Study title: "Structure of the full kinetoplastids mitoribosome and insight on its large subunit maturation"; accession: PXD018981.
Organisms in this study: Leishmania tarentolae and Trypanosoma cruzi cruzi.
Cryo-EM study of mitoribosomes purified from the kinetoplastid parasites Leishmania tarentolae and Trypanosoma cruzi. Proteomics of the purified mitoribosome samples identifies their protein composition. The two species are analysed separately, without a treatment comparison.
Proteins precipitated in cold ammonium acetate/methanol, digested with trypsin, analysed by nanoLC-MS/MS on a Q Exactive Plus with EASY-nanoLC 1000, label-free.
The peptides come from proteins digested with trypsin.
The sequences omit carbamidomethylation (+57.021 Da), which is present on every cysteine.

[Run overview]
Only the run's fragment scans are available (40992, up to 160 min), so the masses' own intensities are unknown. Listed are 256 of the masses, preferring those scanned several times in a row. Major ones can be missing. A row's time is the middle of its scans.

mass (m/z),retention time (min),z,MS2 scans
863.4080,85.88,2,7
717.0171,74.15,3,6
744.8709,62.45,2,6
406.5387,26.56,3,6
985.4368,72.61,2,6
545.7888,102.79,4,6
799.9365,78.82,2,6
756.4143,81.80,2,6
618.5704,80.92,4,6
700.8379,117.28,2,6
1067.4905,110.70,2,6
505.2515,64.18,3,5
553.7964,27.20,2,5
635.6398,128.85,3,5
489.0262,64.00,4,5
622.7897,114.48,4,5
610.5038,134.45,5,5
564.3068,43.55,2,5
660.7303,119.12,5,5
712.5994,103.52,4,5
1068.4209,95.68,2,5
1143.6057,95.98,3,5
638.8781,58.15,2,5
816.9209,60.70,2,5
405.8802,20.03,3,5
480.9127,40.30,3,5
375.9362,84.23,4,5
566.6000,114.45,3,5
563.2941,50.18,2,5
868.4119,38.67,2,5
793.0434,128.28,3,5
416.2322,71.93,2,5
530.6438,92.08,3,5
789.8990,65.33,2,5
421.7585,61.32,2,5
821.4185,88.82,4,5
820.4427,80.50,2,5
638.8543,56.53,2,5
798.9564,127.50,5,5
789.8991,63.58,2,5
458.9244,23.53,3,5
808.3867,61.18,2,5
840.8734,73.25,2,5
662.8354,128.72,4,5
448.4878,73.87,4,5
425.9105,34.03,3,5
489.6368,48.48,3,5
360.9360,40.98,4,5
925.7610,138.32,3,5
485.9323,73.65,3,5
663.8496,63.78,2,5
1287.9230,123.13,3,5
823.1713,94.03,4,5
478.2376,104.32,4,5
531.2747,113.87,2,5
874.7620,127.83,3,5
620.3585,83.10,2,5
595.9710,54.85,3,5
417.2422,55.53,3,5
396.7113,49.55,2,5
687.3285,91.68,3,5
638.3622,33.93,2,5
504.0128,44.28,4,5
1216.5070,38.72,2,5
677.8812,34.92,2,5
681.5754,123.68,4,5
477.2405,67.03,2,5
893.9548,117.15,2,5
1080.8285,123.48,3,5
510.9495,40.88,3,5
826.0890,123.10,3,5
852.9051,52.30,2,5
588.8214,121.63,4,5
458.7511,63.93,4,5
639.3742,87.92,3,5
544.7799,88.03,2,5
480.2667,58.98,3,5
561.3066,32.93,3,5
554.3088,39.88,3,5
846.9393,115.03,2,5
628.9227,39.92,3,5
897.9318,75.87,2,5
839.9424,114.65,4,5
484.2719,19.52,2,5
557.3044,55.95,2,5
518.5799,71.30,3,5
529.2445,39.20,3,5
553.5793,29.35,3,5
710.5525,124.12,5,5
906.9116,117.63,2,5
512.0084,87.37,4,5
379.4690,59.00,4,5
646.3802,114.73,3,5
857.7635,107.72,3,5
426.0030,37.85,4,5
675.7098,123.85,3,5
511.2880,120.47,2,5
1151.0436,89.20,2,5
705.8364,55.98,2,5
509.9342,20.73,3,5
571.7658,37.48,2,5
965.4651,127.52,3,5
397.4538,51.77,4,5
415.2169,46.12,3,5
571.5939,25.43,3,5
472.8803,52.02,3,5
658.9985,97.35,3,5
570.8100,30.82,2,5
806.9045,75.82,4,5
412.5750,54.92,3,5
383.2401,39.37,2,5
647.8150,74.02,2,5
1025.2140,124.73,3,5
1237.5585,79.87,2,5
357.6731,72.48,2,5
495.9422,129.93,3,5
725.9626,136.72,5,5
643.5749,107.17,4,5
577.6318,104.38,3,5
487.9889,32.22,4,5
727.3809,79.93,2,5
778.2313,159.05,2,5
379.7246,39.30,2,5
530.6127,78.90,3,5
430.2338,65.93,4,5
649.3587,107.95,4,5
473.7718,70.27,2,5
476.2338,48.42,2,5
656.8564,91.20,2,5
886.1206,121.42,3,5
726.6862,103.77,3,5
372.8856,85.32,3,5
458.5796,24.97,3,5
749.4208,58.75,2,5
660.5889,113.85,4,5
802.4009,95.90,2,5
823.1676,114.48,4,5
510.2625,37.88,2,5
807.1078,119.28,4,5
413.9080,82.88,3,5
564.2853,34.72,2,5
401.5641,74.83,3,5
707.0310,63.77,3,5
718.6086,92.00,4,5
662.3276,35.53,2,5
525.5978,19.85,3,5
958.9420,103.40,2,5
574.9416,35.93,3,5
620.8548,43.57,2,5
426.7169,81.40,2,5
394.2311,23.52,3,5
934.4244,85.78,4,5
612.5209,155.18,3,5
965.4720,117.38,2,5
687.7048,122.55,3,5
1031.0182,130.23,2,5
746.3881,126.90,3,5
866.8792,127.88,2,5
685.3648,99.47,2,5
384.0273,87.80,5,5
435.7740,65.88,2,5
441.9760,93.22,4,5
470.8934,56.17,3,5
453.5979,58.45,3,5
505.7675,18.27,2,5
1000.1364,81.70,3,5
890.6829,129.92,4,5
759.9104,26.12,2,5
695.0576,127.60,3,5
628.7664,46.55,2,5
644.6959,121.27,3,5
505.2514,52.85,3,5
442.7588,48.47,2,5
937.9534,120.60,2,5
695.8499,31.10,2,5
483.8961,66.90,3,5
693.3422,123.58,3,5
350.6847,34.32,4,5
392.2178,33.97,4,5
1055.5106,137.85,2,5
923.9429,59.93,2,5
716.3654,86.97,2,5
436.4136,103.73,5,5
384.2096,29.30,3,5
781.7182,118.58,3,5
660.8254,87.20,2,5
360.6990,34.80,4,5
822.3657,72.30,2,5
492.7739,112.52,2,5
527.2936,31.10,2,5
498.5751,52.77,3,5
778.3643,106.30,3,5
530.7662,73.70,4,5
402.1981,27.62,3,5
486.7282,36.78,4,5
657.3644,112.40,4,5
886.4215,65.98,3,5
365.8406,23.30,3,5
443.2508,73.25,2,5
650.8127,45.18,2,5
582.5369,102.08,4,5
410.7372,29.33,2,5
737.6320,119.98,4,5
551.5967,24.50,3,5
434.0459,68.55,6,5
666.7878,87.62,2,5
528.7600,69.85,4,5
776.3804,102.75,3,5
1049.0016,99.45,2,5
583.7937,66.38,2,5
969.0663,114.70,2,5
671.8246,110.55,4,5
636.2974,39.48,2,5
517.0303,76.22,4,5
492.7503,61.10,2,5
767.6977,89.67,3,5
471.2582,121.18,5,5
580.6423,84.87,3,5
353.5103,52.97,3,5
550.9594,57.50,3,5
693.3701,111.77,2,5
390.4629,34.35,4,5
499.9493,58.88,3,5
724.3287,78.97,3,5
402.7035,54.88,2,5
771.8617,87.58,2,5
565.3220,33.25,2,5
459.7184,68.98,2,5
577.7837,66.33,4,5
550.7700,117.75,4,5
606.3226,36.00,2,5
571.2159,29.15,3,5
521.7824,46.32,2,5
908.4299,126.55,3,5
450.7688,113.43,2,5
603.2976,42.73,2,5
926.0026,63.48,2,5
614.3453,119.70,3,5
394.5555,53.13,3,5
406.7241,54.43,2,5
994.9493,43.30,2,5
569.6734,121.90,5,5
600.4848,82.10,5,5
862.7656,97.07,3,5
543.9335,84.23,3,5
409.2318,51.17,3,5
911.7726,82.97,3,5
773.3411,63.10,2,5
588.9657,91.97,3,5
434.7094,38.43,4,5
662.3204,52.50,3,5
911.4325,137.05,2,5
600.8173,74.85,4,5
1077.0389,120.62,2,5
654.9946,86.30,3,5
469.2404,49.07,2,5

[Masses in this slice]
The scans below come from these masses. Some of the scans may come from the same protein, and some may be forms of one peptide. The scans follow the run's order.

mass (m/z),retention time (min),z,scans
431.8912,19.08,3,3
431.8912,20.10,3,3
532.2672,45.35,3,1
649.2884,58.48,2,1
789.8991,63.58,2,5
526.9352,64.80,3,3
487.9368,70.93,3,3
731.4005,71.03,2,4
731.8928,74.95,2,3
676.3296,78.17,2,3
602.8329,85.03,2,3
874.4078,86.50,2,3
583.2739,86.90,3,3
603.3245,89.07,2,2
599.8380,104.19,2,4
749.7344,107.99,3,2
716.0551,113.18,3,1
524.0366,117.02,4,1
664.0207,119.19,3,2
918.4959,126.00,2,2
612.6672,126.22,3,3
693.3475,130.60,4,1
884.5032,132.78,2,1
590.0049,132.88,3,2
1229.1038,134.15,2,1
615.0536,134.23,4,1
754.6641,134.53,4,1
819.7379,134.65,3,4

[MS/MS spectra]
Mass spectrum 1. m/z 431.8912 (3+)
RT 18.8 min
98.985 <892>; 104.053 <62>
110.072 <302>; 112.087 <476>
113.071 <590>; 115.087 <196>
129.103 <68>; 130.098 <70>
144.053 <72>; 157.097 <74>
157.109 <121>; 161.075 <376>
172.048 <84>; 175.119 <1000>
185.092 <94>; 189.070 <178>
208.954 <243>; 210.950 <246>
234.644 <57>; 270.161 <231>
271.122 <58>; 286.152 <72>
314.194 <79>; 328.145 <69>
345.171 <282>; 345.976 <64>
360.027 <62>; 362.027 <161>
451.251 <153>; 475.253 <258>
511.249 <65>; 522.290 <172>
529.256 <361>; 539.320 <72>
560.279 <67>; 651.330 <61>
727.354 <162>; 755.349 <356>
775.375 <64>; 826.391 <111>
Matches:
1. GMRPSPEAHRR - 99%
Source protein: Uncharacterized protein (LtaPh_2624200, A0A640KK23)
Marked peaks: y_1 (175.119), y_3++ (234.644), y_4 (539.320), y_4++ (270.161), y_8++ (475.253), b_2 (189.070), b_3 (345.171), b_5 (529.256), b_7 (755.349), b_8 (826.391), b_10++ (560.279), y_1-H2O (157.109), y_2-NH3 (314.194), y_3-NH3 (451.251), y_4-NH3 (522.290), y_5-NH3 (651.330), b_3-NH3 (328.145), b_5-H2O (511.249), a_2 (161.075), a_7 (727.354), internal PS-CO (157.097), internal PS (185.092), immonium M (104.053), immonium H (110.072), immonium R-NH3 (112.087)

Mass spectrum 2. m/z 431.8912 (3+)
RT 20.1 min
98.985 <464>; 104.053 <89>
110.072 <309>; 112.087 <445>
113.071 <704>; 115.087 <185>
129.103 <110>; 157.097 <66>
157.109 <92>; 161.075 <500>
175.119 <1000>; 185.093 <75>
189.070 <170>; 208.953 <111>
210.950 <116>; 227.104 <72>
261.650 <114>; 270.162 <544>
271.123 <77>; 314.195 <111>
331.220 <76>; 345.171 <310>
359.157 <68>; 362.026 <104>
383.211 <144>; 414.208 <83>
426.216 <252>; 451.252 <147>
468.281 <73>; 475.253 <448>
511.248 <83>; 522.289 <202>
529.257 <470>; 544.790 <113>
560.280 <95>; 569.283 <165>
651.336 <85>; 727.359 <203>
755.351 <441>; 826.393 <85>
Same precursor as scan 1. Shared peaks include that scan's b_3, b_5, b_7, b_8, b_10++, y_1, y_4++ and y_8++.
Matches:
1. GMRPSPEAHRR - 99%
Source protein: Uncharacterized protein (LtaPh_2624200, A0A640KK23)
Marked peaks: y_1 (175.119), y_2 (331.220), y_3 (468.281), y_4++ (270.162), y_6++ (383.211), y_8++ (475.253), b_2 (189.070), b_3 (345.171), b_5 (529.257), b_7 (755.351), b_8 (826.393), b_10++ (560.280), y_1-H2O (157.109), y_2-NH3 (314.195), y_3-NH3 (451.252), y_4-NH3 (522.289), y_4-NH3++ (261.650), y_5-NH3 (651.336), y_9-NH3++ (544.790), b_5-H2O (511.248), a_2 (161.075), a_7 (727.359), p-NH3+++ (426.216), internal PS-CO (157.097), internal PS (185.093), internal PE (227.104), immonium M (104.053), immonium H (110.072), immonium R-NH3 (112.087)

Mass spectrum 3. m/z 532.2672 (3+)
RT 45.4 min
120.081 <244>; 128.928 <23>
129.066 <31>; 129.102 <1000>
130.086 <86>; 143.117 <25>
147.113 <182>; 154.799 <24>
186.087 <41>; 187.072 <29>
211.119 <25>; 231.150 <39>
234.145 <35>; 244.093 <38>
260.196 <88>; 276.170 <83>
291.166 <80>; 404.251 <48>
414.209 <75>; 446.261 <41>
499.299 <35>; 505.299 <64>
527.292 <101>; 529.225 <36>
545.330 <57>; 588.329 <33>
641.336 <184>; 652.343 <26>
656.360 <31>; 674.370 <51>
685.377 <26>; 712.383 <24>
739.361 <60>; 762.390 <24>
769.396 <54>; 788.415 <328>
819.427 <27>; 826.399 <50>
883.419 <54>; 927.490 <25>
Matches:
1. ARDALNAGSSM[+15.9949]TLGSK - 99%
Source protein: Uncharacterized protein (LtaPh_2624200, A0A640KK23)
Marked peaks: y_1 (147.113), y_2 (234.145), y_3 (291.166), y_4 (404.251), y_5 (505.299), y_7 (739.361), y_8 (826.399), y_9 (883.419), b_4 (414.209), b_5 (527.292), b_6 (641.336), b_8 (769.396), y_1-H2O (129.102), y_1-NH3 (130.086), y_9-CH4SO (819.427), b_2-NH3 (211.119), a_5 (499.299)

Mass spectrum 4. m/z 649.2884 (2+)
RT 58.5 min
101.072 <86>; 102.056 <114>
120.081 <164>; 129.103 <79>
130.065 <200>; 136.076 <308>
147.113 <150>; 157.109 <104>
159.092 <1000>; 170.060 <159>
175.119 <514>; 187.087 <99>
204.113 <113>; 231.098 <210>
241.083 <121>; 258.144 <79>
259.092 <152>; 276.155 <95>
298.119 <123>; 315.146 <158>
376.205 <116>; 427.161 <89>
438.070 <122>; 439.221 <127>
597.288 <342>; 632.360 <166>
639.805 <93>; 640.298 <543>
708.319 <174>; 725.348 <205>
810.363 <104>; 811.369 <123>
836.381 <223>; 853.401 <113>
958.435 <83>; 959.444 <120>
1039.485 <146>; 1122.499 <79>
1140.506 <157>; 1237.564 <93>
Matches:
1. EEWQQGTYEK - 99%
Source protein: Uncharacterized protein (LtaPh_2624200, A0A640KK23)
Marked peaks: y_1 (147.113), y_2 (276.155), y_3 (439.221), y_5 (597.288), y_6 (725.348), y_7 (853.401), y_8 (1039.485), b_2 (259.092), y_1-H2O (129.103), y_2-H2O (258.144), y_6-NH3 (708.319), y_7-NH3 (836.381), b_2-H2O (241.083), b_3-H2O (427.161), a_1 (102.056), a_2 (231.098), internal WQ (315.146), immonium Q (101.072), immonium Y (136.076), immonium W (159.092)

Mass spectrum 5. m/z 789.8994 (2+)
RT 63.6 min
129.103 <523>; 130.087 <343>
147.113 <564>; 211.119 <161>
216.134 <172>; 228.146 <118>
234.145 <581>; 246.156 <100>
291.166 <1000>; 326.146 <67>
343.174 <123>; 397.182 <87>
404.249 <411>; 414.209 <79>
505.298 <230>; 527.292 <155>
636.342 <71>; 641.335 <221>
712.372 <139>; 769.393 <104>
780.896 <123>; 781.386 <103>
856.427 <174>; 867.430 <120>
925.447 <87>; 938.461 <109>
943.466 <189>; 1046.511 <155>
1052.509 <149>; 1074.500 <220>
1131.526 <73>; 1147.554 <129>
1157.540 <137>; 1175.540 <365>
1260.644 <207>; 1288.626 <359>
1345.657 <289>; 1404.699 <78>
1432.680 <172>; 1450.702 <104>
Against scan 3, the neutral mass is about 16.00 Da lighter. The peaks in common include scan 3's b_5, b_6, b_8, y_1, y_2, y_3, y_4 and y_5. Shifted by that mass: scan 3's y_9 to 867.430.
Matches:
1. ARDALNAGSSMTLGSK - 99%
Source protein: Uncharacterized protein (LtaPh_2624200, A0A640KK23)
Marked peaks: y_1 (147.113), y_2 (234.145), y_3 (291.166), y_4 (404.249), y_5 (505.298), y_6 (636.342), y_9 (867.430), y_10 (938.461), y_11 (1052.509), b_2 (228.146), b_3 (343.174), b_4 (414.209), b_5 (527.292), b_6 (641.335), b_7 (712.372), b_8 (769.393), b_9 (856.427), b_10 (943.466), b_11 (1074.500), b_12 (1175.540), b_13 (1288.626), b_14 (1345.657), b_15 (1432.680), y_1-H2O (129.103), y_1-NH3 (130.087), y_2-H2O (216.134), b_2-NH3 (211.119), b_3-NH3 (326.146), b_4-NH3 (397.182), b_10-H2O (925.447), b_12-H2O (1157.540), a_11 (1046.511), a_12 (1147.554), a_13 (1260.644), a_15 (1404.699), p-H2O++ (780.896), p-NH3++ (781.386)

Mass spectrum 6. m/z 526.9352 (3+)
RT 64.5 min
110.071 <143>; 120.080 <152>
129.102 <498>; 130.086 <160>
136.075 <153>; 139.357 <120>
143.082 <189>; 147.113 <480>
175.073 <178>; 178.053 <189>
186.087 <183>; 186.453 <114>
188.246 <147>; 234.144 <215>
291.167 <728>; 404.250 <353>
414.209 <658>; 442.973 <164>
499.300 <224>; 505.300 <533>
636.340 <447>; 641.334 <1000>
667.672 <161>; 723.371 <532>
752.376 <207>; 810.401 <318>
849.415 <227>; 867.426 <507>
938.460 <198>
Same neutral mass as scan 5, at another charge. Shared peaks include scan 5's y_1, y_2, y_3, y_4, y_5, y_6, y_9 and y_10.
Matches:
1. ARDALNAGSSMTLGSK - 99%
Source protein: Uncharacterized protein (LtaPh_2624200, A0A640KK23)
Marked peaks: y_1 (147.113), y_2 (234.144), y_3 (291.167), y_4 (404.250), y_5 (505.300), y_6 (636.340), y_7 (723.371), y_8 (810.401), y_9 (867.426), y_10 (938.460), b_4 (414.209), b_6 (641.334), y_1-H2O (129.102), y_1-NH3 (130.086), y_9-H2O (849.415), b_8-NH3 (752.376), internal SS (175.073), internal NA (186.087)

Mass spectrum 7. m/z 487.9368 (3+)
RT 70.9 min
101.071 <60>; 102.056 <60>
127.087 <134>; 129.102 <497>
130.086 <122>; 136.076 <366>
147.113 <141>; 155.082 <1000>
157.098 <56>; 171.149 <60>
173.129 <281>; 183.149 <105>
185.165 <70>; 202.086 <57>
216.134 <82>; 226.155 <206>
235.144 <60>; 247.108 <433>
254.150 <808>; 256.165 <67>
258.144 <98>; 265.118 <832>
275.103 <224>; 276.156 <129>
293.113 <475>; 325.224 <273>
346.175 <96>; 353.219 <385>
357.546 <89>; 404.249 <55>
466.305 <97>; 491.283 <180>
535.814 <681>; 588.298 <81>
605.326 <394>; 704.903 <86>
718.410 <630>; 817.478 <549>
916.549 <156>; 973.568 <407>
Matches:
1. EYVPGVVLNSKEK - 99%
Source protein: Uncharacterized protein (LtaPh_2624200, A0A640KK23)
Marked peaks: y_1 (147.113), y_2 (276.156), y_3 (404.249), y_4 (491.283), y_5 (605.326), y_6 (718.410), y_7 (817.478), y_8 (916.549), y_9 (973.568), y_10++ (535.814), y_10+++ (357.546), b_2 (293.113), y_1-H2O (129.102), y_1-NH3 (130.086), y_2-H2O (258.144), y_5-NH3 (588.298), b_2-H2O (275.103), a_1 (102.056), a_2 (265.118), internal PG-CO (127.087), internal PG (155.082), internal GV (157.098), internal SK (216.134), internal VPG (254.150), internal GVV (256.165), internal VPGV (353.219), internal PGVVL (466.305), immonium Y (136.076)

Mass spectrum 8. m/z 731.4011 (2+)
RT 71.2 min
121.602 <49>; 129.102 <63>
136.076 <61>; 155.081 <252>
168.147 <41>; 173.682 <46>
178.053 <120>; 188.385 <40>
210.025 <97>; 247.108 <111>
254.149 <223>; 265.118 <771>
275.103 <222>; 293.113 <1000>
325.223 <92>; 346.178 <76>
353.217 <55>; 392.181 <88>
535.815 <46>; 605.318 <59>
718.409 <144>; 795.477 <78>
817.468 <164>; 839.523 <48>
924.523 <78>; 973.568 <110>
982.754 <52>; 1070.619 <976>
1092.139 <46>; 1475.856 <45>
The same neutral mass as scan 7, at another charge and at about the same time. Recurring here: that scan's b_2, y_6, y_9 and y_10++.
Matches:
1. EYVPGVVLNSKEK - 99%
Source protein: Uncharacterized protein (LtaPh_2624200, A0A640KK23)
Marked peaks: y_6 (718.409), y_9 (973.568), y_10 (1070.619), y_10++ (535.815), b_2 (293.113), b_3 (392.181), y_1-H2O (129.102), b_2-H2O (275.103), a_2 (265.118), internal PG (155.081), internal VPG (254.149), internal VPGV (353.217), immonium Y (136.076)

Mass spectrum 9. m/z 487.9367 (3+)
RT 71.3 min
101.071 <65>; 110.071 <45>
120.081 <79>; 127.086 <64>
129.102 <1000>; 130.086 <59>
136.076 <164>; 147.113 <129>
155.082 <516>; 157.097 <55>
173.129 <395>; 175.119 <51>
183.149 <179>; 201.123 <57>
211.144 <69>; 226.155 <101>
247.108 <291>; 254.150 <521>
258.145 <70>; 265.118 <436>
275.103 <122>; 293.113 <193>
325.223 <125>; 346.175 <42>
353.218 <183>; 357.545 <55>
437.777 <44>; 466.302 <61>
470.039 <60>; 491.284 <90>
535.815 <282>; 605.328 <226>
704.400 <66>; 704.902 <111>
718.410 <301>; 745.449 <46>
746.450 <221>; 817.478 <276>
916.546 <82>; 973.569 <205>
The same precursor as scan 7 and at about the same time. The peaks in common include that scan's y_4, y_5, y_6, y_7, y_8, y_9, y_10++ and y_10+++.
Matches:
1. EYVPGVVLNSKEK - 99%
Source protein: Uncharacterized protein (LtaPh_2624200, A0A640KK23)
Marked peaks: y_1 (147.113), y_4 (491.284), y_5 (605.328), y_6 (718.410), y_7 (817.478), y_8 (916.546), y_9 (973.569), y_10++ (535.815), y_10+++ (357.545), b_2 (293.113), y_1-H2O (129.102), y_1-NH3 (130.086), y_2-H2O (258.145), b_2-H2O (275.103), a_2 (265.118), internal VPG (254.150), internal VPGV (353.218), internal PGVVL (466.302), immonium Y (136.076)

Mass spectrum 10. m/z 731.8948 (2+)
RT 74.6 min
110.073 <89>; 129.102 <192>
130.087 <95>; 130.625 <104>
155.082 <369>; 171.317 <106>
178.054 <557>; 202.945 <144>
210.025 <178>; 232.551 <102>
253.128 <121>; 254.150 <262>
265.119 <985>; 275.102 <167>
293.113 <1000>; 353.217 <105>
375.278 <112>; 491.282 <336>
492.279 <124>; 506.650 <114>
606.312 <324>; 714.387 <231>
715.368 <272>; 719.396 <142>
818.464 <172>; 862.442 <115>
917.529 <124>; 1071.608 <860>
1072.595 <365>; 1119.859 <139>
Against scan 7, this peptide measures about 0.99 Da heavier. Recurring here: scan 7's b_2 and y_4. Shifted by that mass: that scan's y_5 to 606.312, y_6 to 719.396, y_7 to 818.464, y_8 to 917.529.
Matches:
1. EYVPGVVLN[+0.9840]SKEK - 98%
Source protein: Uncharacterized protein (LtaPh_2624200, A0A640KK23)
Marked peaks: y_4 (491.282), y_5 (606.312), y_6 (719.396), y_7 (818.464), y_8 (917.529), y_10 (1071.608), b_2 (293.113), y_1-H2O (129.102), y_1-NH3 (130.087), b_2-H2O (275.102), a_2 (265.119), internal PG (155.082), internal VPG (254.150), internal VPGV (353.217)

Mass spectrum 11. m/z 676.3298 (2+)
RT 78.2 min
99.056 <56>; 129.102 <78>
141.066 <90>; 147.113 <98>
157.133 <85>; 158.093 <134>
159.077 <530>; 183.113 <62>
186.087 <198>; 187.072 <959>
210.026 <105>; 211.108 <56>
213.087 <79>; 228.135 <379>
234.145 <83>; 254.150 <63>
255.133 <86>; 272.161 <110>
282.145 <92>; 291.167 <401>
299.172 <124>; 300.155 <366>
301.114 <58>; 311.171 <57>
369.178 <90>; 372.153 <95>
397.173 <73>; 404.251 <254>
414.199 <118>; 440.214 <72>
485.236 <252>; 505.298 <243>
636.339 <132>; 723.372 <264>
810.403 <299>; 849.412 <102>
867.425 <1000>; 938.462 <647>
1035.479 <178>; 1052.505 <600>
Against scan 6, this peptide measures about 227.14 Da lighter. Recurring here: scan 6's y_3, y_4, y_5, y_6, y_7, y_8, y_9 and y_10. Moved by the same mass: that scan's b_4 to 187.072 (b_2 here), b_6 to 414.199 (b_4 here).
Matches:
1. DALNAGSSMTLGSK - 99%
Source protein: Uncharacterized protein (LtaPh_2624200, A0A640KK23)
Marked peaks: y_1 (147.113), y_2 (234.145), y_3 (291.167), y_4 (404.251), y_5 (505.298), y_6 (636.339), y_7 (723.372), y_8 (810.403), y_9 (867.425), y_10 (938.462), y_11 (1052.505), b_2 (187.072), b_3 (300.155), b_4 (414.199), b_5 (485.236), y_1-H2O (129.102), y_9-H2O (849.412), y_11-NH3 (1035.479), b_3-H2O (282.145), b_4-NH3 (397.173), a_2 (159.077), a_3 (272.161), internal NA-CO (158.093), internal NA (186.087), internal LN (228.135), internal ALN (299.172)

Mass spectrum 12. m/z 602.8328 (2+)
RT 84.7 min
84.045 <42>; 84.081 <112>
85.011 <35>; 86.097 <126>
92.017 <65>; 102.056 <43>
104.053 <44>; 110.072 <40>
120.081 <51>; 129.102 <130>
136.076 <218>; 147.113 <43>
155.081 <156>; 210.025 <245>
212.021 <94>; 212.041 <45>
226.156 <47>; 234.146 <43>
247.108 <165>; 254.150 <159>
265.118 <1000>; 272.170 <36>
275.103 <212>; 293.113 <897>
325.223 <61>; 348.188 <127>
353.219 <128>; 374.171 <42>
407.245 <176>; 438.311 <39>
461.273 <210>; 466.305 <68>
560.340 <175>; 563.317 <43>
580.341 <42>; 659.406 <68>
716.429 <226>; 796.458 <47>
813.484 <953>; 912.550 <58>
Compared with scan 8, the neutral mass is about 257.14 Da lighter. Recurring here: that scan's b_2. Moved by the same mass, divided by the ion's charge: that scan's y_6 to 461.273 (y_4 here), y_9 to 716.429 (y_7 here), y_10 to 813.484 (y_8 here), y_10++ to 407.245 (y_8++ here).
Matches:
1. EYVPGVVLNSK - 99%
Source protein: Uncharacterized protein (LtaPh_2624200, A0A640KK23)
Marked peaks: y_1 (147.113), y_2 (234.146), y_3 (348.188), y_4 (461.273), y_5 (560.340), y_6 (659.406), y_7 (716.429), y_8 (813.484), y_8++ (407.245), y_9 (912.550), b_2 (293.113), y_1-H2O (129.102), y_8-NH3 (796.458), b_2-H2O (275.103), b_3-H2O (374.171), a_1 (102.056), a_2 (265.118), internal PG (155.081), internal VPG (254.150), internal VPGV (353.219), internal PGVVL (466.305), immonium E-H2O (84.045), immonium K-NH3 (84.081), immonium L/I (86.097), immonium Y (136.076)

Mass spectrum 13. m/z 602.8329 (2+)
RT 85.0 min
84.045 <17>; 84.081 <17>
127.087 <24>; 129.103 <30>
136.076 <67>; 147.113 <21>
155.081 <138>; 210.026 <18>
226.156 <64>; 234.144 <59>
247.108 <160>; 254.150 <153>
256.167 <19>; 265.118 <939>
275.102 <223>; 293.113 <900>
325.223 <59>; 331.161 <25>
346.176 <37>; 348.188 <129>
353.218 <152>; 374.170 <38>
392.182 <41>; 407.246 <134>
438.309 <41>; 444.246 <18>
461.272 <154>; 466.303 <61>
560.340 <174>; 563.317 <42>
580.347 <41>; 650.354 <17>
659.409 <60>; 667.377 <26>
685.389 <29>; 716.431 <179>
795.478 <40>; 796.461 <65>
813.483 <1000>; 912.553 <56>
Same precursor as scan 12 and at about the same time. The peaks in common include scan 12's y_3, y_4, y_5, y_6, y_7, y_8, y_8++ and y_9.
Matches:
1. EYVPGVVLNSK - 99%
Source protein: Uncharacterized protein (LtaPh_2624200, A0A640KK23)
Marked peaks: y_1 (147.113), y_2 (234.144), y_3 (348.188), y_4 (461.272), y_5 (560.340), y_6 (659.409), y_7 (716.431), y_8 (813.483), y_8++ (407.246), y_9 (912.553), b_2 (293.113), b_3 (392.182), y_1-H2O (129.103), y_3-NH3 (331.161), y_4-NH3 (444.246), y_8-H2O (795.478), y_8-NH3 (796.461), b_2-H2O (275.102), b_3-H2O (374.170), a_2 (265.118), internal PG-CO (127.087), internal PG (155.081), internal VPG (254.150), internal GVV (256.167), internal VPGV (353.218), internal PGVVL (466.303), internal PGVVLN (580.347), immonium E-H2O (84.045), immonium K-NH3 (84.081), immonium Y (136.076)

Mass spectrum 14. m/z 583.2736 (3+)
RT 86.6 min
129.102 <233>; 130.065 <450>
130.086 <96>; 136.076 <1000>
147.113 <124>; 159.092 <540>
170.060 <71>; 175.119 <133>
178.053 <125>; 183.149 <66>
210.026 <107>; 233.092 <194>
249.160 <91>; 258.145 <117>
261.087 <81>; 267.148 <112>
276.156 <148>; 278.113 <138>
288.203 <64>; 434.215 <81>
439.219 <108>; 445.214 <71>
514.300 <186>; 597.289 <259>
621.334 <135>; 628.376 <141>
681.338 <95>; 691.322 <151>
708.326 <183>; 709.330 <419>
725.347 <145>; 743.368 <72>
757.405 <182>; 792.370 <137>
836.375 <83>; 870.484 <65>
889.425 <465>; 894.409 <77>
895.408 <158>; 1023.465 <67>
Relative to scan 4, this peptide measures about 450.24 Da heavier. Recurring here: scan 4's y_1, y_2, y_3, y_5 and y_6. Shifted by that mass: that scan's b_2 to 709.330 (b_5 here).
Matches:
1. FFREEWQQGTYEK - 99%
Source protein: Uncharacterized protein (LtaPh_2624200, A0A640KK23)
Marked peaks: y_1 (147.113), y_2 (276.156), y_3 (439.219), y_5 (597.289), y_6 (725.347), b_5 (709.330), b_6 (895.408), b_7 (1023.465), y_1-H2O (129.102), y_1-NH3 (130.086), y_2-H2O (258.145), y_6-NH3 (708.326), y_7-NH3 (836.375), b_3-NH3 (434.215), b_5-H2O (691.322), a_2 (267.148), a_5 (681.338), immonium Y (136.076), immonium W (159.092)

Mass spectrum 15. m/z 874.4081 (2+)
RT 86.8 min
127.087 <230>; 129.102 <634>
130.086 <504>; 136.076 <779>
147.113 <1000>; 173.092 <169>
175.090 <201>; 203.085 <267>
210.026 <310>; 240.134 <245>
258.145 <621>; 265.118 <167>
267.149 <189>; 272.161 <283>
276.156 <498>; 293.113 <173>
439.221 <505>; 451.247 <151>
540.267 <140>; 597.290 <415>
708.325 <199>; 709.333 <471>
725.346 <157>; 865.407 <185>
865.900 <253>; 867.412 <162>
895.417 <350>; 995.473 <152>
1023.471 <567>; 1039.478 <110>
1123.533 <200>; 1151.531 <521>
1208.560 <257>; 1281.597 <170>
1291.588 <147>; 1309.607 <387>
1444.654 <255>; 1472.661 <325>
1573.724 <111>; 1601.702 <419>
The same neutral mass as scan 14, in a different charge state and at about the same time. Shared peaks include scan 14's b_5, b_6, b_7, y_1, y_2, y_3, y_5 and y_6.
Matches:
1. FFREEWQQGTYEK - 99%
Source protein: Uncharacterized protein (LtaPh_2624200, A0A640KK23)
Marked peaks: y_1 (147.113), y_2 (276.156), y_3 (439.221), y_4 (540.267), y_5 (597.290), y_6 (725.346), y_8 (1039.478), b_3 (451.247), b_5 (709.333), b_6 (895.417), b_7 (1023.471), b_8 (1151.531), b_9 (1208.560), b_10 (1309.607), b_11 (1472.661), b_12 (1601.702), y_1-H2O (129.102), y_1-NH3 (130.086), y_2-H2O (258.145), y_6-NH3 (708.325), b_10-H2O (1291.588), a_2 (267.149), a_6 (867.412), a_7 (995.473), a_8 (1123.533), a_10 (1281.597), p-H2O++ (865.407), p-NH3++ (865.900), internal TY (265.118), internal YE (293.113), immonium Y (136.076)

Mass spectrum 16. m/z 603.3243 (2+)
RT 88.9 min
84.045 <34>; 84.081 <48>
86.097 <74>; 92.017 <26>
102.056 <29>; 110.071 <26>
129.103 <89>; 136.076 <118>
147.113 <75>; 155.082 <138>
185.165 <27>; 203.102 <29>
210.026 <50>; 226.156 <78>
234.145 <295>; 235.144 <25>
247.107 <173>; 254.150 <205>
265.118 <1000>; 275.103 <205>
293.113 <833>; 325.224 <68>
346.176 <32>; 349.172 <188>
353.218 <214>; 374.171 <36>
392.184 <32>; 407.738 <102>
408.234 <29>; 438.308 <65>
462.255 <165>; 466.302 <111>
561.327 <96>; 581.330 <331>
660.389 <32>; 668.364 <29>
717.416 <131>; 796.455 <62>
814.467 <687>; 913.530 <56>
Against scan 13, this peptide measures about 0.98 Da heavier. Shared peaks include that scan's b_2, b_3, y_1 and y_2. Moved by the same mass: scan 13's y_3 to 349.172, y_4 to 462.255, y_5 to 561.327, y_6 to 660.389, y_7 to 717.416.
Matches:
1. EYVPGVVLN[+0.9840]SK - 99%
Source protein: Uncharacterized protein (LtaPh_2624200, A0A640KK23)
Marked peaks: y_1 (147.113), y_2 (234.145), y_3 (349.172), y_4 (462.255), y_5 (561.327), y_6 (660.389), y_7 (717.416), y_8 (814.467), y_8++ (407.738), y_9 (913.530), b_2 (293.113), b_3 (392.184), y_1-H2O (129.103), y_8-H2O (796.455), b_2-H2O (275.103), b_3-H2O (374.171), a_1 (102.056), a_2 (265.118), internal PG (155.082), internal VPG (254.150), internal VPGV (353.218), internal PGVVL (466.302), internal PGVVLN[+0.9840] (581.330), immonium E-H2O (84.045), immonium K-NH3 (84.081), immonium L/I (86.097), immonium Y (136.076)

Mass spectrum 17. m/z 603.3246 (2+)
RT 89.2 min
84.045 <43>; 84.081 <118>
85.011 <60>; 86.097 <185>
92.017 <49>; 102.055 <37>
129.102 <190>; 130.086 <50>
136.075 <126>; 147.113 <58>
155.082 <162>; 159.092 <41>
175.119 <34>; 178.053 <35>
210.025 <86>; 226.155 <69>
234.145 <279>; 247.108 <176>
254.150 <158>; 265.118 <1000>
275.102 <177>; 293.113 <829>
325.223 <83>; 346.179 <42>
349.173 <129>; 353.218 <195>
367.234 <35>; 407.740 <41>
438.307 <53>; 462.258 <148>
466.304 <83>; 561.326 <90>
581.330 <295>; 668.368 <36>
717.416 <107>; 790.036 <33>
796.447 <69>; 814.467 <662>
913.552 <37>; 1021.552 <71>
The same precursor as scan 16 and at about the same time. Shared peaks include that scan's y_1, y_2, y_3, y_4, y_5, y_7, y_8 and y_8++.
Matches:
1. EYVPGVVLN[+0.9840]SK - 99%
Source protein: Uncharacterized protein (LtaPh_2624200, A0A640KK23)
Marked peaks: y_1 (147.113), y_2 (234.145), y_3 (349.173), y_4 (462.258), y_5 (561.326), y_7 (717.416), y_8 (814.467), y_8++ (407.740), b_2 (293.113), y_1-H2O (129.102), y_1-NH3 (130.086), b_2-H2O (275.102), a_1 (102.055), a_2 (265.118), internal PG (155.082), internal VPG (254.150), internal VPGV (353.218), internal PGVVL (466.304), internal PGVVLN[+0.9840] (581.330), immonium E-H2O (84.045), immonium K-NH3 (84.081), immonium L/I (86.097), immonium Y (136.075)

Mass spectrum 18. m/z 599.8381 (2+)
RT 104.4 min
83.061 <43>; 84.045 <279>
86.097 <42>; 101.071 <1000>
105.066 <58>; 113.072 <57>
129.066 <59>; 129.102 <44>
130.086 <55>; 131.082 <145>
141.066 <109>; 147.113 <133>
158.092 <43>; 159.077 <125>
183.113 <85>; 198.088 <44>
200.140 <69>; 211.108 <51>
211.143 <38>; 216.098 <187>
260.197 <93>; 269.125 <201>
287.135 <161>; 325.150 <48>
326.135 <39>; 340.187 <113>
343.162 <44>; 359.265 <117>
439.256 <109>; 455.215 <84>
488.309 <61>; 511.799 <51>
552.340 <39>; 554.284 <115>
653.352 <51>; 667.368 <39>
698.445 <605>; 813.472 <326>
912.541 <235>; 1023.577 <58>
Matches:
1. ASQVDPLEVLK - 99%
Source protein: Uncharacterized protein (LtaPh_2624200, A0A640KK23)
Marked peaks: y_1 (147.113), y_2 (260.197), y_3 (359.265), y_4 (488.309), y_6 (698.445), y_7 (813.472), y_8 (912.541), b_2 (159.077), b_3 (287.135), y_1-H2O (129.102), y_1-NH3 (130.086), y_9-NH3 (1023.577), y_9-H2O++ (511.799), b_2-H2O (141.066), b_3-H2O (269.125), a_2 (131.082), internal SQ-H2O (198.088), internal PL (211.143), internal SQ (216.098), internal PLE (340.187), internal QVD (343.162), internal PLEV (439.256), internal DPLE (455.215), internal PLEVL (552.340), immonium E-H2O (84.045), immonium L/I (86.097), immonium Q (101.071)

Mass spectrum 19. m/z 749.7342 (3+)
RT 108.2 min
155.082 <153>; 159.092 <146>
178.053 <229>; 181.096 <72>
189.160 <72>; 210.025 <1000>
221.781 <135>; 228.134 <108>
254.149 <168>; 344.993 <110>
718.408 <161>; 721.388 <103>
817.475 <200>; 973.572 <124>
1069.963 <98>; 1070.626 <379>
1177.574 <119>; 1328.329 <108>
Compared with scan 7, this peptide measures about 785.39 Da heavier. The peaks in common include that scan's y_6, y_7 and y_9.
Matches:
1. MPWTAAKEYVPGVVLNSKEK - 60%
Source protein: Uncharacterized protein (LtaPh_2624200, A0A640KK23), if the peptide is right
Marked peaks: y_6 (718.408), y_7 (817.475), y_9 (973.572), y_10 (1070.626), b_10 (1177.574), internal VPG (254.149), immonium W (159.092)

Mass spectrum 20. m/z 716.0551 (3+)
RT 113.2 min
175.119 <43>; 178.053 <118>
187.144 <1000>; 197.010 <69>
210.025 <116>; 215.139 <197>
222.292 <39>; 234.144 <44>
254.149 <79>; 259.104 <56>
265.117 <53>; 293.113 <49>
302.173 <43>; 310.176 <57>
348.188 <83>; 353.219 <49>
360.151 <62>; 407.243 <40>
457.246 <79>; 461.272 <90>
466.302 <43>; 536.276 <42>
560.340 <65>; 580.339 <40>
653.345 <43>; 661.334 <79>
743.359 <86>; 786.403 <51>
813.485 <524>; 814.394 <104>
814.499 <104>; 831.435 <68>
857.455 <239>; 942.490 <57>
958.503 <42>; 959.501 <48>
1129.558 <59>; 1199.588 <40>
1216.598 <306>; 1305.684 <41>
Compared with scan 13, this peptide measures about 941.49 Da heavier. Recurring here: scan 13's y_2, y_3, y_4, y_5, y_8 and y_8++.
Matches:
1. RMPWTAAKEYVPGVVLNSK - 99%
Source protein: Uncharacterized protein (LtaPh_2624200, A0A640KK23)
Marked peaks: y_2 (234.144), y_3 (348.188), y_4 (461.272), y_5 (560.340), y_8 (813.485), y_8++ (407.243), b_6 (743.359), b_7 (814.394), b_8 (942.490), b_9++ (536.276), b_10-H2O (1216.598), a_7 (786.403), internal VPG (254.149), internal VPGV (353.219), internal PGVVL (466.302)

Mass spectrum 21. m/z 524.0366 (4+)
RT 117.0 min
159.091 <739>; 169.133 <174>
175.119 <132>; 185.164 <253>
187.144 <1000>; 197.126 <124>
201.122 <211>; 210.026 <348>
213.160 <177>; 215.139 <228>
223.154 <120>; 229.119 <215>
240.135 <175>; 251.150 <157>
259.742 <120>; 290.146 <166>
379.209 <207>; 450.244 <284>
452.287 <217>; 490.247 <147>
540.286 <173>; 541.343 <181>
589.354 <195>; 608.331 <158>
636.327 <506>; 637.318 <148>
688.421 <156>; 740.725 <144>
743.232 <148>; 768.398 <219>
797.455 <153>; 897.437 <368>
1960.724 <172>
Matches:
1. EKLVLDGTQLVELDHIDR - 90%
Source protein: Uncharacterized protein (LtaPh_2624200, A0A640KK23)
Marked peaks: y_1 (175.119), y_2 (290.146), y_4 (540.286), y_6 (768.398), y_7 (897.437), y_8-NH3++ (490.247), b_2-H2O (240.135), b_4-H2O (452.287)

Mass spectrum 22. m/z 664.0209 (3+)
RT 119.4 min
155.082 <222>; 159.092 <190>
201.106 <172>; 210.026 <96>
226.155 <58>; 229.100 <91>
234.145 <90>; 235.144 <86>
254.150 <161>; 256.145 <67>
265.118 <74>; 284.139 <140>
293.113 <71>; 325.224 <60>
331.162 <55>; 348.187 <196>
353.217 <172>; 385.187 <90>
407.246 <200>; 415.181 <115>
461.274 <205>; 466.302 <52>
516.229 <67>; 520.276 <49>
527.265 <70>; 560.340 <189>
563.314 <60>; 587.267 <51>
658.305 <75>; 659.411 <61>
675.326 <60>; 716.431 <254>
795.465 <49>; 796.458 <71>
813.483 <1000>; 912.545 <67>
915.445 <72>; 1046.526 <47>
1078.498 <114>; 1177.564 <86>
Compared with scan 20, this peptide measures about 156.10 Da lighter. Recurring here: scan 20's y_2, y_3, y_4, y_5, y_8 and y_8++. Moved by the same mass: that scan's b_6 to 587.267 (b_5 here), b_7 to 658.305 (b_6 here).
Matches:
1. MPWTAAKEYVPGVVLNSK - 99%
Source protein: Uncharacterized protein (LtaPh_2624200, A0A640KK23)
Marked peaks: y_2 (234.145), y_3 (348.187), y_4 (461.274), y_5 (560.340), y_6 (659.411), y_7 (716.431), y_8 (813.483), y_8++ (407.246), y_9 (912.545), b_2 (229.100), b_3 (415.181), b_4 (516.229), b_5 (587.267), b_6 (658.305), b_8 (915.445), b_9 (1078.498), b_10 (1177.564), y_3-NH3 (331.162), y_8-H2O (795.465), y_8-NH3 (796.458), b_7-NH3++ (385.187), a_2 (201.106), internal PG (155.082), internal VPG (254.150), internal PW-CO (256.145), internal EY-CO (265.118), internal PW (284.139), internal EY (293.113), internal VPGV (353.217), internal PGVVL (466.302), internal KEYV (520.276), internal PWTAA (527.265), immonium W (159.092)

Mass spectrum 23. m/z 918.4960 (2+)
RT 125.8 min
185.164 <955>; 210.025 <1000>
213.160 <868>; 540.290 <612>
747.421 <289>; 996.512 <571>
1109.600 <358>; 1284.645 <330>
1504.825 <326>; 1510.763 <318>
Matches:
1. LVLDGTQLVELDHIDR - 90%
Source protein: Uncharacterized protein (LtaPh_2624200, A0A640KK23)
Marked peaks: y_4 (540.290), y_8 (996.512), y_9 (1109.600), y_13 (1510.763), b_2 (213.160), a_2 (185.164)

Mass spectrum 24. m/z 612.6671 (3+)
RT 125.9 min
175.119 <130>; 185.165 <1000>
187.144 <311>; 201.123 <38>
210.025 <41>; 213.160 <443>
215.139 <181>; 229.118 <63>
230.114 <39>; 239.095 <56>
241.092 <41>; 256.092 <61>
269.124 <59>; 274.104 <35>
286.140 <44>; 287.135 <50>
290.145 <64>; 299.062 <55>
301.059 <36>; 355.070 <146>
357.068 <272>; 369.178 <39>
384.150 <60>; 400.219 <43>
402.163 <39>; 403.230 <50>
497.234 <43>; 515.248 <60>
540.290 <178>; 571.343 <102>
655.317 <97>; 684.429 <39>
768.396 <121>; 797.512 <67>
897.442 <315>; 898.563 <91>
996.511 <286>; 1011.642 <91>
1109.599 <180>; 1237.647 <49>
The same neutral mass as scan 23, at another charge and at about the same time. Shared peaks include scan 23's b_2, y_4, y_8 and y_9.
Matches:
1. LVLDGTQLVELDHIDR - 99%
Source protein: Uncharacterized protein (LtaPh_2624200, A0A640KK23)
Marked peaks: y_1 (175.119), y_2 (290.145), y_3 (403.230), y_4 (540.290), y_5 (655.317), y_6 (768.396), y_7 (897.442), y_8 (996.511), y_9 (1109.599), y_10 (1237.647), b_2 (213.160), a_2 (185.165), internal LD-CO (201.123), internal LD (229.118), internal TQ (230.114), internal DGT-H2O (256.092), internal GTQ-H2O (269.124), internal DGT (274.104), internal LDG (286.140), internal GTQ (287.135), internal GTQL (400.219), internal DGTQ (402.163)
Probably co-isolated: TIITLLPVVEK (2+, m/z 613.39): b_2 (215.139), y_5 (571.343), y_6 (684.429), y_7 (797.512), y_8 (898.563), y_9 (1011.642)

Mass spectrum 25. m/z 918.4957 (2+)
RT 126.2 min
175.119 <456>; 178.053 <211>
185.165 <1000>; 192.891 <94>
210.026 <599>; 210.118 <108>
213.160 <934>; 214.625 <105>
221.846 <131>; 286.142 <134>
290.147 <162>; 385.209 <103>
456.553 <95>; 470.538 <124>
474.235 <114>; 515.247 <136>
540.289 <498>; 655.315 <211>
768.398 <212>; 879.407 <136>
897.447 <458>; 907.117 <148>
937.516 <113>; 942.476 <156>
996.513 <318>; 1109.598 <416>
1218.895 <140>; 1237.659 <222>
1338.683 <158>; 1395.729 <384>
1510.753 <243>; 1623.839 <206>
The same precursor as scan 23 and at about the same time. Shared peaks include that scan's b_2, y_4, y_8, y_9 and y_13.
Matches:
1. LVLDGTQLVELDHIDR - 99%
Source protein: Uncharacterized protein (LtaPh_2624200, A0A640KK23)
Marked peaks: y_1 (175.119), y_2 (290.147), y_4 (540.289), y_5 (655.315), y_6 (768.398), y_7 (897.447), y_8 (996.513), y_9 (1109.598), y_10 (1237.659), y_12 (1395.729), y_13 (1510.753), y_14 (1623.839), b_2 (213.160), a_2 (185.165), internal LDG (286.142), internal VLDG (385.209)

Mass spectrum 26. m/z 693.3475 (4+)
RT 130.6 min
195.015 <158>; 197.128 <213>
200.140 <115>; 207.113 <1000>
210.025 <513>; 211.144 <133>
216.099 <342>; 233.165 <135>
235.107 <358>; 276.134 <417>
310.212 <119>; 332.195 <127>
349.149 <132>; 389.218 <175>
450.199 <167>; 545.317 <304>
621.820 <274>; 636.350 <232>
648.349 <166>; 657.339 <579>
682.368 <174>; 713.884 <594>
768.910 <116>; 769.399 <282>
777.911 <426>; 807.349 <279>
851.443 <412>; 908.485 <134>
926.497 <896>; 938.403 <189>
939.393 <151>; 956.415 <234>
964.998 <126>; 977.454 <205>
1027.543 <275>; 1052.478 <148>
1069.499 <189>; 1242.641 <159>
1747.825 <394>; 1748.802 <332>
Matches:
1. AYNTSTGFNIFQLASQTPFHGRGQK - 99%
Source protein: Uncharacterized protein (LtaPh_2624200, A0A640KK23)
Marked peaks: y_3 (332.195), y_5 (545.317), y_6 (682.368), y_8 (926.497), y_9 (1027.543), y_11 (1242.641), y_11++ (621.820), y_12++ (657.339), y_13++ (713.884), y_14++ (777.911), y_15++ (851.443), y_17++ (964.998), b_2 (235.107), b_3 (349.149), b_4 (450.199), b_9 (956.415), b_10 (1069.499), y_14-H2O++ (768.910), y_14-NH3++ (769.399), b_9-H2O (938.403), b_9-NH3 (939.393), b_10-NH3 (1052.478), a_2 (207.113), internal NT (216.099), internal FQ (276.134), internal IFQ (389.218)

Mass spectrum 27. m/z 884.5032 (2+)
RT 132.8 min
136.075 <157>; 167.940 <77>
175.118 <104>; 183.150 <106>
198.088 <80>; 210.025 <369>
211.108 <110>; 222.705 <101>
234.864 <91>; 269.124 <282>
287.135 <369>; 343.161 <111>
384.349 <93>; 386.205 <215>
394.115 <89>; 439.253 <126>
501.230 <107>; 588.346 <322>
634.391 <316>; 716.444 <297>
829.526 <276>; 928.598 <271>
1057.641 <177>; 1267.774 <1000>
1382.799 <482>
Compared with scan 18, the neutral mass is about 569.33 Da heavier. Recurring here: that scan's b_3. Shifted by that mass: that scan's y_1 to 716.444 (y_7 here), y_2 to 829.526 (y_8 here), y_3 to 928.598 (y_9 here), y_4 to 1057.641 (y_10 here), y_6 to 1267.774 (y_12 here).
Matches:
1. ASQVDPLEVLKAAVATR - 99%
Source protein: Uncharacterized protein (LtaPh_2624200, A0A640KK23)
Marked peaks: y_1 (175.118), y_6 (588.346), y_7 (716.444), y_8 (829.526), y_9 (928.598), y_10 (1057.641), y_12 (1267.774), y_12++ (634.391), y_13 (1382.799), b_3 (287.135), b_4 (386.205), b_5 (501.230), b_3-H2O (269.124), internal QVD (343.161), internal PLEV (439.253)

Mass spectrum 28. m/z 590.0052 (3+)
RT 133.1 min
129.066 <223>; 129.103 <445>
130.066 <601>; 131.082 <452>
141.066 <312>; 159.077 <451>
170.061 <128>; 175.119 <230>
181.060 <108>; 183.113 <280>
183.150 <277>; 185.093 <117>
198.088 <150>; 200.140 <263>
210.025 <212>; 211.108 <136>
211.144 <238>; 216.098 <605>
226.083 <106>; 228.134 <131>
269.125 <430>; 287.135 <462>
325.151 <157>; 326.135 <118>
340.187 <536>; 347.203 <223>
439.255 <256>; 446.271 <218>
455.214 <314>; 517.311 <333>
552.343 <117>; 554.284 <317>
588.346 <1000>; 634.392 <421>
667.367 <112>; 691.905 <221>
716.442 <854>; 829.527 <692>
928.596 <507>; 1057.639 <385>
Same neutral mass as scan 27, at another charge and at about the same time. Shared peaks include scan 27's b_3, y_1, y_6, y_7, y_8, y_9, y_10 and y_12++.
Matches:
1. ASQVDPLEVLKAAVATR - 99%
Source protein: Uncharacterized protein (LtaPh_2624200, A0A640KK23)
Marked peaks: y_1 (175.119), y_3 (347.203), y_4 (446.271), y_5 (517.311), y_6 (588.346), y_7 (716.442), y_8 (829.527), y_9 (928.596), y_10 (1057.639), y_12++ (634.392), y_13++ (691.905), b_2 (159.077), b_3 (287.135), b_2-H2O (141.066), b_3-H2O (269.125), a_2 (131.082), internal PL-CO (183.150), internal SQ-H2O (198.088), internal KA (200.140), internal PL (211.144), internal SQ (216.098), internal QV (228.134), internal PLE (340.187), internal PLEV (439.255), internal DPLE (455.214), internal PLEVL (552.343)

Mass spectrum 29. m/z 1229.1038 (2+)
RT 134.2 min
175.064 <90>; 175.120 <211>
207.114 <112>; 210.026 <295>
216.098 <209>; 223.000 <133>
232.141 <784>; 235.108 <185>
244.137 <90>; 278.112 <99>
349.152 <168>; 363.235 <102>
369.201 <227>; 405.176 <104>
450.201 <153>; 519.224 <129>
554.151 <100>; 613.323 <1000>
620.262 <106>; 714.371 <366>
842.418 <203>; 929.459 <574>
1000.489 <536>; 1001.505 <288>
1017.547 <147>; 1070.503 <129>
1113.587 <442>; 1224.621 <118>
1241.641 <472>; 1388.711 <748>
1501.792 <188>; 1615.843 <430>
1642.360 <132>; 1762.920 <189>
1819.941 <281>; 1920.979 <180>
Against scan 26, this peptide measures about 313.17 Da lighter. Shared peaks include scan 26's b_2, b_3 and b_4. Moved by the same mass: scan 26's y_6 to 369.201 (y_3 here), y_8 to 613.323 (y_5 here), y_9 to 714.371 (y_6 here), y_11 to 929.459 (y_8 here).
Matches:
1. AYNTSTGFNIFQLASQTPFHGR - 99%
Source protein: Uncharacterized protein (LtaPh_2624200, A0A640KK23)
Marked peaks: y_1 (175.120), y_2 (232.141), y_3 (369.201), y_5 (613.323), y_6 (714.371), y_8 (929.459), y_9 (1000.489), y_10 (1113.587), y_11 (1241.641), y_12 (1388.711), y_13 (1501.792), y_14 (1615.843), y_15 (1762.920), y_16 (1819.941), y_17 (1920.979), b_2 (235.108), b_3 (349.152), b_4 (450.201), y_11-NH3 (1224.621), b_5-H2O (519.224), b_6-H2O (620.262), a_2 (207.114), internal NT (216.098), internal YN (278.112)

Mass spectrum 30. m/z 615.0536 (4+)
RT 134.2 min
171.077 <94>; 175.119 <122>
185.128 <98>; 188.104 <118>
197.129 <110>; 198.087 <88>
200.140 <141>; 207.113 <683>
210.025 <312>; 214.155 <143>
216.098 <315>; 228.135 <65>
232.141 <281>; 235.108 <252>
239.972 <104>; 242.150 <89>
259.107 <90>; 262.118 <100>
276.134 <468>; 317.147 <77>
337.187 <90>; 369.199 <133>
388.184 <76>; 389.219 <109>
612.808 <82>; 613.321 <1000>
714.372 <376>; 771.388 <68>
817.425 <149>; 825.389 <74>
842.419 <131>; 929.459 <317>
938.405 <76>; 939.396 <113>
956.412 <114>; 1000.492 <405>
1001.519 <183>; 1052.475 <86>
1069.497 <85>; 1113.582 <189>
Same neutral mass as scan 29, at another charge and at about the same time. Shared peaks include that scan's y_1, y_2, y_3, y_5, y_6, y_8, y_9 and y_10.
Matches:
1. AYNTSTGFNIFQLASQTPFHGR - 99%
Source protein: Uncharacterized protein (LtaPh_2624200, A0A640KK23)
Marked peaks: y_1 (175.119), y_2 (232.141), y_3 (369.199), y_5 (613.321), y_6 (714.372), y_8 (929.459), y_9 (1000.492), y_10 (1113.582), b_2 (235.108), b_9 (956.412), b_10 (1069.497), y_11-NH3++ (612.808), b_9-H2O (938.405), b_10-NH3 (1052.475), a_2 (207.113), internal LA (185.128), internal NT-CO (188.104), internal NT-H2O (198.087), internal NI-CO (200.140), internal QL-CO (214.155), internal NT (216.098), internal NI (228.135), internal QL (242.150), internal FN (262.118), internal FQ (276.134), internal SQT (317.147), internal ASQT (388.184), internal IFQ (389.219)

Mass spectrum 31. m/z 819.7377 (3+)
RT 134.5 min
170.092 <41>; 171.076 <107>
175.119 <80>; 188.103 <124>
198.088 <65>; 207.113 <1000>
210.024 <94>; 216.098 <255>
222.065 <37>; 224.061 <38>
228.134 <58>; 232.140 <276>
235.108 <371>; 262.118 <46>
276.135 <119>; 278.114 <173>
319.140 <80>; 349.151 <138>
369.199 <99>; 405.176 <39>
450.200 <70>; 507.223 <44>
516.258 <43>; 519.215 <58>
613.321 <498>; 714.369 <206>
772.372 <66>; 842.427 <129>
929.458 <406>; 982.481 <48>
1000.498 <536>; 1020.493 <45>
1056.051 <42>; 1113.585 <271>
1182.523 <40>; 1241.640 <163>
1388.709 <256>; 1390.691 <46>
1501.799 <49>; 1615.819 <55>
Same neutral mass as scan 29, at another charge and at about the same time. The peaks in common include that scan's y_5, y_6, y_8, y_9, y_10, y_11, y_12 and y_13.
Matches:
1. AYNTSTGFNIFQLASQTPFHGR - 99%
Source protein: Uncharacterized protein (LtaPh_2624200, A0A640KK23)
Marked peaks: y_1 (175.119), y_2 (232.140), y_3 (369.199), y_5 (613.321), y_6 (714.369), y_7 (842.427), y_8 (929.458), y_9 (1000.498), y_10 (1113.585), y_11 (1241.640), y_12 (1388.709), y_13 (1501.799), b_2 (235.108), b_3 (349.151), b_4 (450.200), y_9-H2O (982.481), a_2 (207.113), internal NT-CO (188.103), internal NT-H2O (198.088), internal NT (216.098), internal NI (228.134), internal FN (262.118), internal FQ (276.135), internal YN (278.114), internal GFN (319.140)

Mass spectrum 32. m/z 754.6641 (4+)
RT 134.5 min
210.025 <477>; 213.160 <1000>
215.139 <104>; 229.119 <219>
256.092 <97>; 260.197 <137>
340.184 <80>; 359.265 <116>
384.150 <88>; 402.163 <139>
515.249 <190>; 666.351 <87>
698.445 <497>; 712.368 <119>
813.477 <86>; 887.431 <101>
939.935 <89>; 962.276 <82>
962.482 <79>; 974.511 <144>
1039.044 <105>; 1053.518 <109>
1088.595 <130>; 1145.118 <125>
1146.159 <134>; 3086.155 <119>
Against scan 18, the neutral mass is about 1816.97 Da heavier. Shared peaks include that scan's y_2, y_3, y_6 and y_7.
Matches:
1. LVLDGTQLVELDHIDRASQVDPLEVLK - 90%
Source protein: Uncharacterized protein (LtaPh_2624200, A0A640KK23)
Marked peaks: y_2 (260.197), y_3 (359.265), y_6 (698.445), y_7 (813.477), y_17++ (974.511), y_18++ (1039.044), y_19++ (1088.595), y_20++ (1145.118), b_2 (213.160), internal LD (229.119), internal PLE (340.184), internal DGTQ (402.163)

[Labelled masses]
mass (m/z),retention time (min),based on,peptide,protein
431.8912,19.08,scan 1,GMRPSPEAHRR,Uncharacterized protein (A0A640KK23)
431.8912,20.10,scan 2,GMRPSPEAHRR,Uncharacterized protein (A0A640KK23)
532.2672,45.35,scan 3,ARDALNAGSSM[+15.9949]TLGSK,Uncharacterized protein (A0A640KK23)
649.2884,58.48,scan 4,EEWQQGTYEK,Uncharacterized protein (A0A640KK23)
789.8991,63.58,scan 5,ARDALNAGSSMTLGSK,Uncharacterized protein (A0A640KK23)
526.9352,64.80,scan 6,ARDALNAGSSMTLGSK,Uncharacterized protein (A0A640KK23)
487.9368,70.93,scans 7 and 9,EYVPGVVLNSKEK,Uncharacterized protein (A0A640KK23)
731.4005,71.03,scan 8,EYVPGVVLNSKEK,Uncharacterized protein (A0A640KK23)
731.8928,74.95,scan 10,EYVPGVVLN[+0.9840]SKEK,Uncharacterized protein (A0A640KK23)
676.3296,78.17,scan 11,DALNAGSSMTLGSK,Uncharacterized protein (A0A640KK23)
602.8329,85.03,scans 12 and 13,EYVPGVVLNSK,Uncharacterized protein (A0A640KK23)
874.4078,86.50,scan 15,FFREEWQQGTYEK,Uncharacterized protein (A0A640KK23)
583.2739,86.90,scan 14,FFREEWQQGTYEK,Uncharacterized protein (A0A640KK23)
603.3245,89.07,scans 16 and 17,EYVPGVVLN[+0.9840]SK,Uncharacterized protein (A0A640KK23)
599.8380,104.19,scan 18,ASQVDPLEVLK,Uncharacterized protein (A0A640KK23)
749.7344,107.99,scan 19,MPWTAAKEYVPGVVLNSKEK (uncertain),"Uncharacterized protein (A0A640KK23), if the peptide is right"
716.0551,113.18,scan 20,RMPWTAAKEYVPGVVLNSK,Uncharacterized protein (A0A640KK23)
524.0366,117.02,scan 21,EKLVLDGTQLVELDHIDR,Uncharacterized protein (A0A640KK23)
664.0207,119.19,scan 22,MPWTAAKEYVPGVVLNSK,Uncharacterized protein (A0A640KK23)
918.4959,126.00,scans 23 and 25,LVLDGTQLVELDHIDR,Uncharacterized protein (A0A640KK23)
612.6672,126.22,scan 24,LVLDGTQLVELDHIDR,Uncharacterized protein (A0A640KK23)
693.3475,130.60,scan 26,AYNTSTGFNIFQLASQTPFHGRGQK,Uncharacterized protein (A0A640KK23)
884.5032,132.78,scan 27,ASQVDPLEVLKAAVATR,Uncharacterized protein (A0A640KK23)
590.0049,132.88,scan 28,ASQVDPLEVLKAAVATR,Uncharacterized protein (A0A640KK23)
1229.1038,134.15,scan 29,AYNTSTGFNIFQLASQTPFHGR,Uncharacterized protein (A0A640KK23)
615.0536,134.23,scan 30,AYNTSTGFNIFQLASQTPFHGR,Uncharacterized protein (A0A640KK23)
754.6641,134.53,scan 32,LVLDGTQLVELDHIDRASQVDPLEVLK,Uncharacterized protein (A0A640KK23)
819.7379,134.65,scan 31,AYNTSTGFNIFQLASQTPFHGR,Uncharacterized protein (A0A640KK23)

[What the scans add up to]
- Scans 1, 2, 3, 4, 5, 6, 7, 8, 9, 10, 11, 12, 13, 14, 15, 16, 17, 18, 20, 21, 22, 23, 24, 25, 26, 27, 28, 29, 30, 31 and 32: 16 peptides of Uncharacterized protein (LtaPh_2624200, A0A640KK23). These scans cover residues 10-128 of its 267 residues. Scan 19 may belong here too.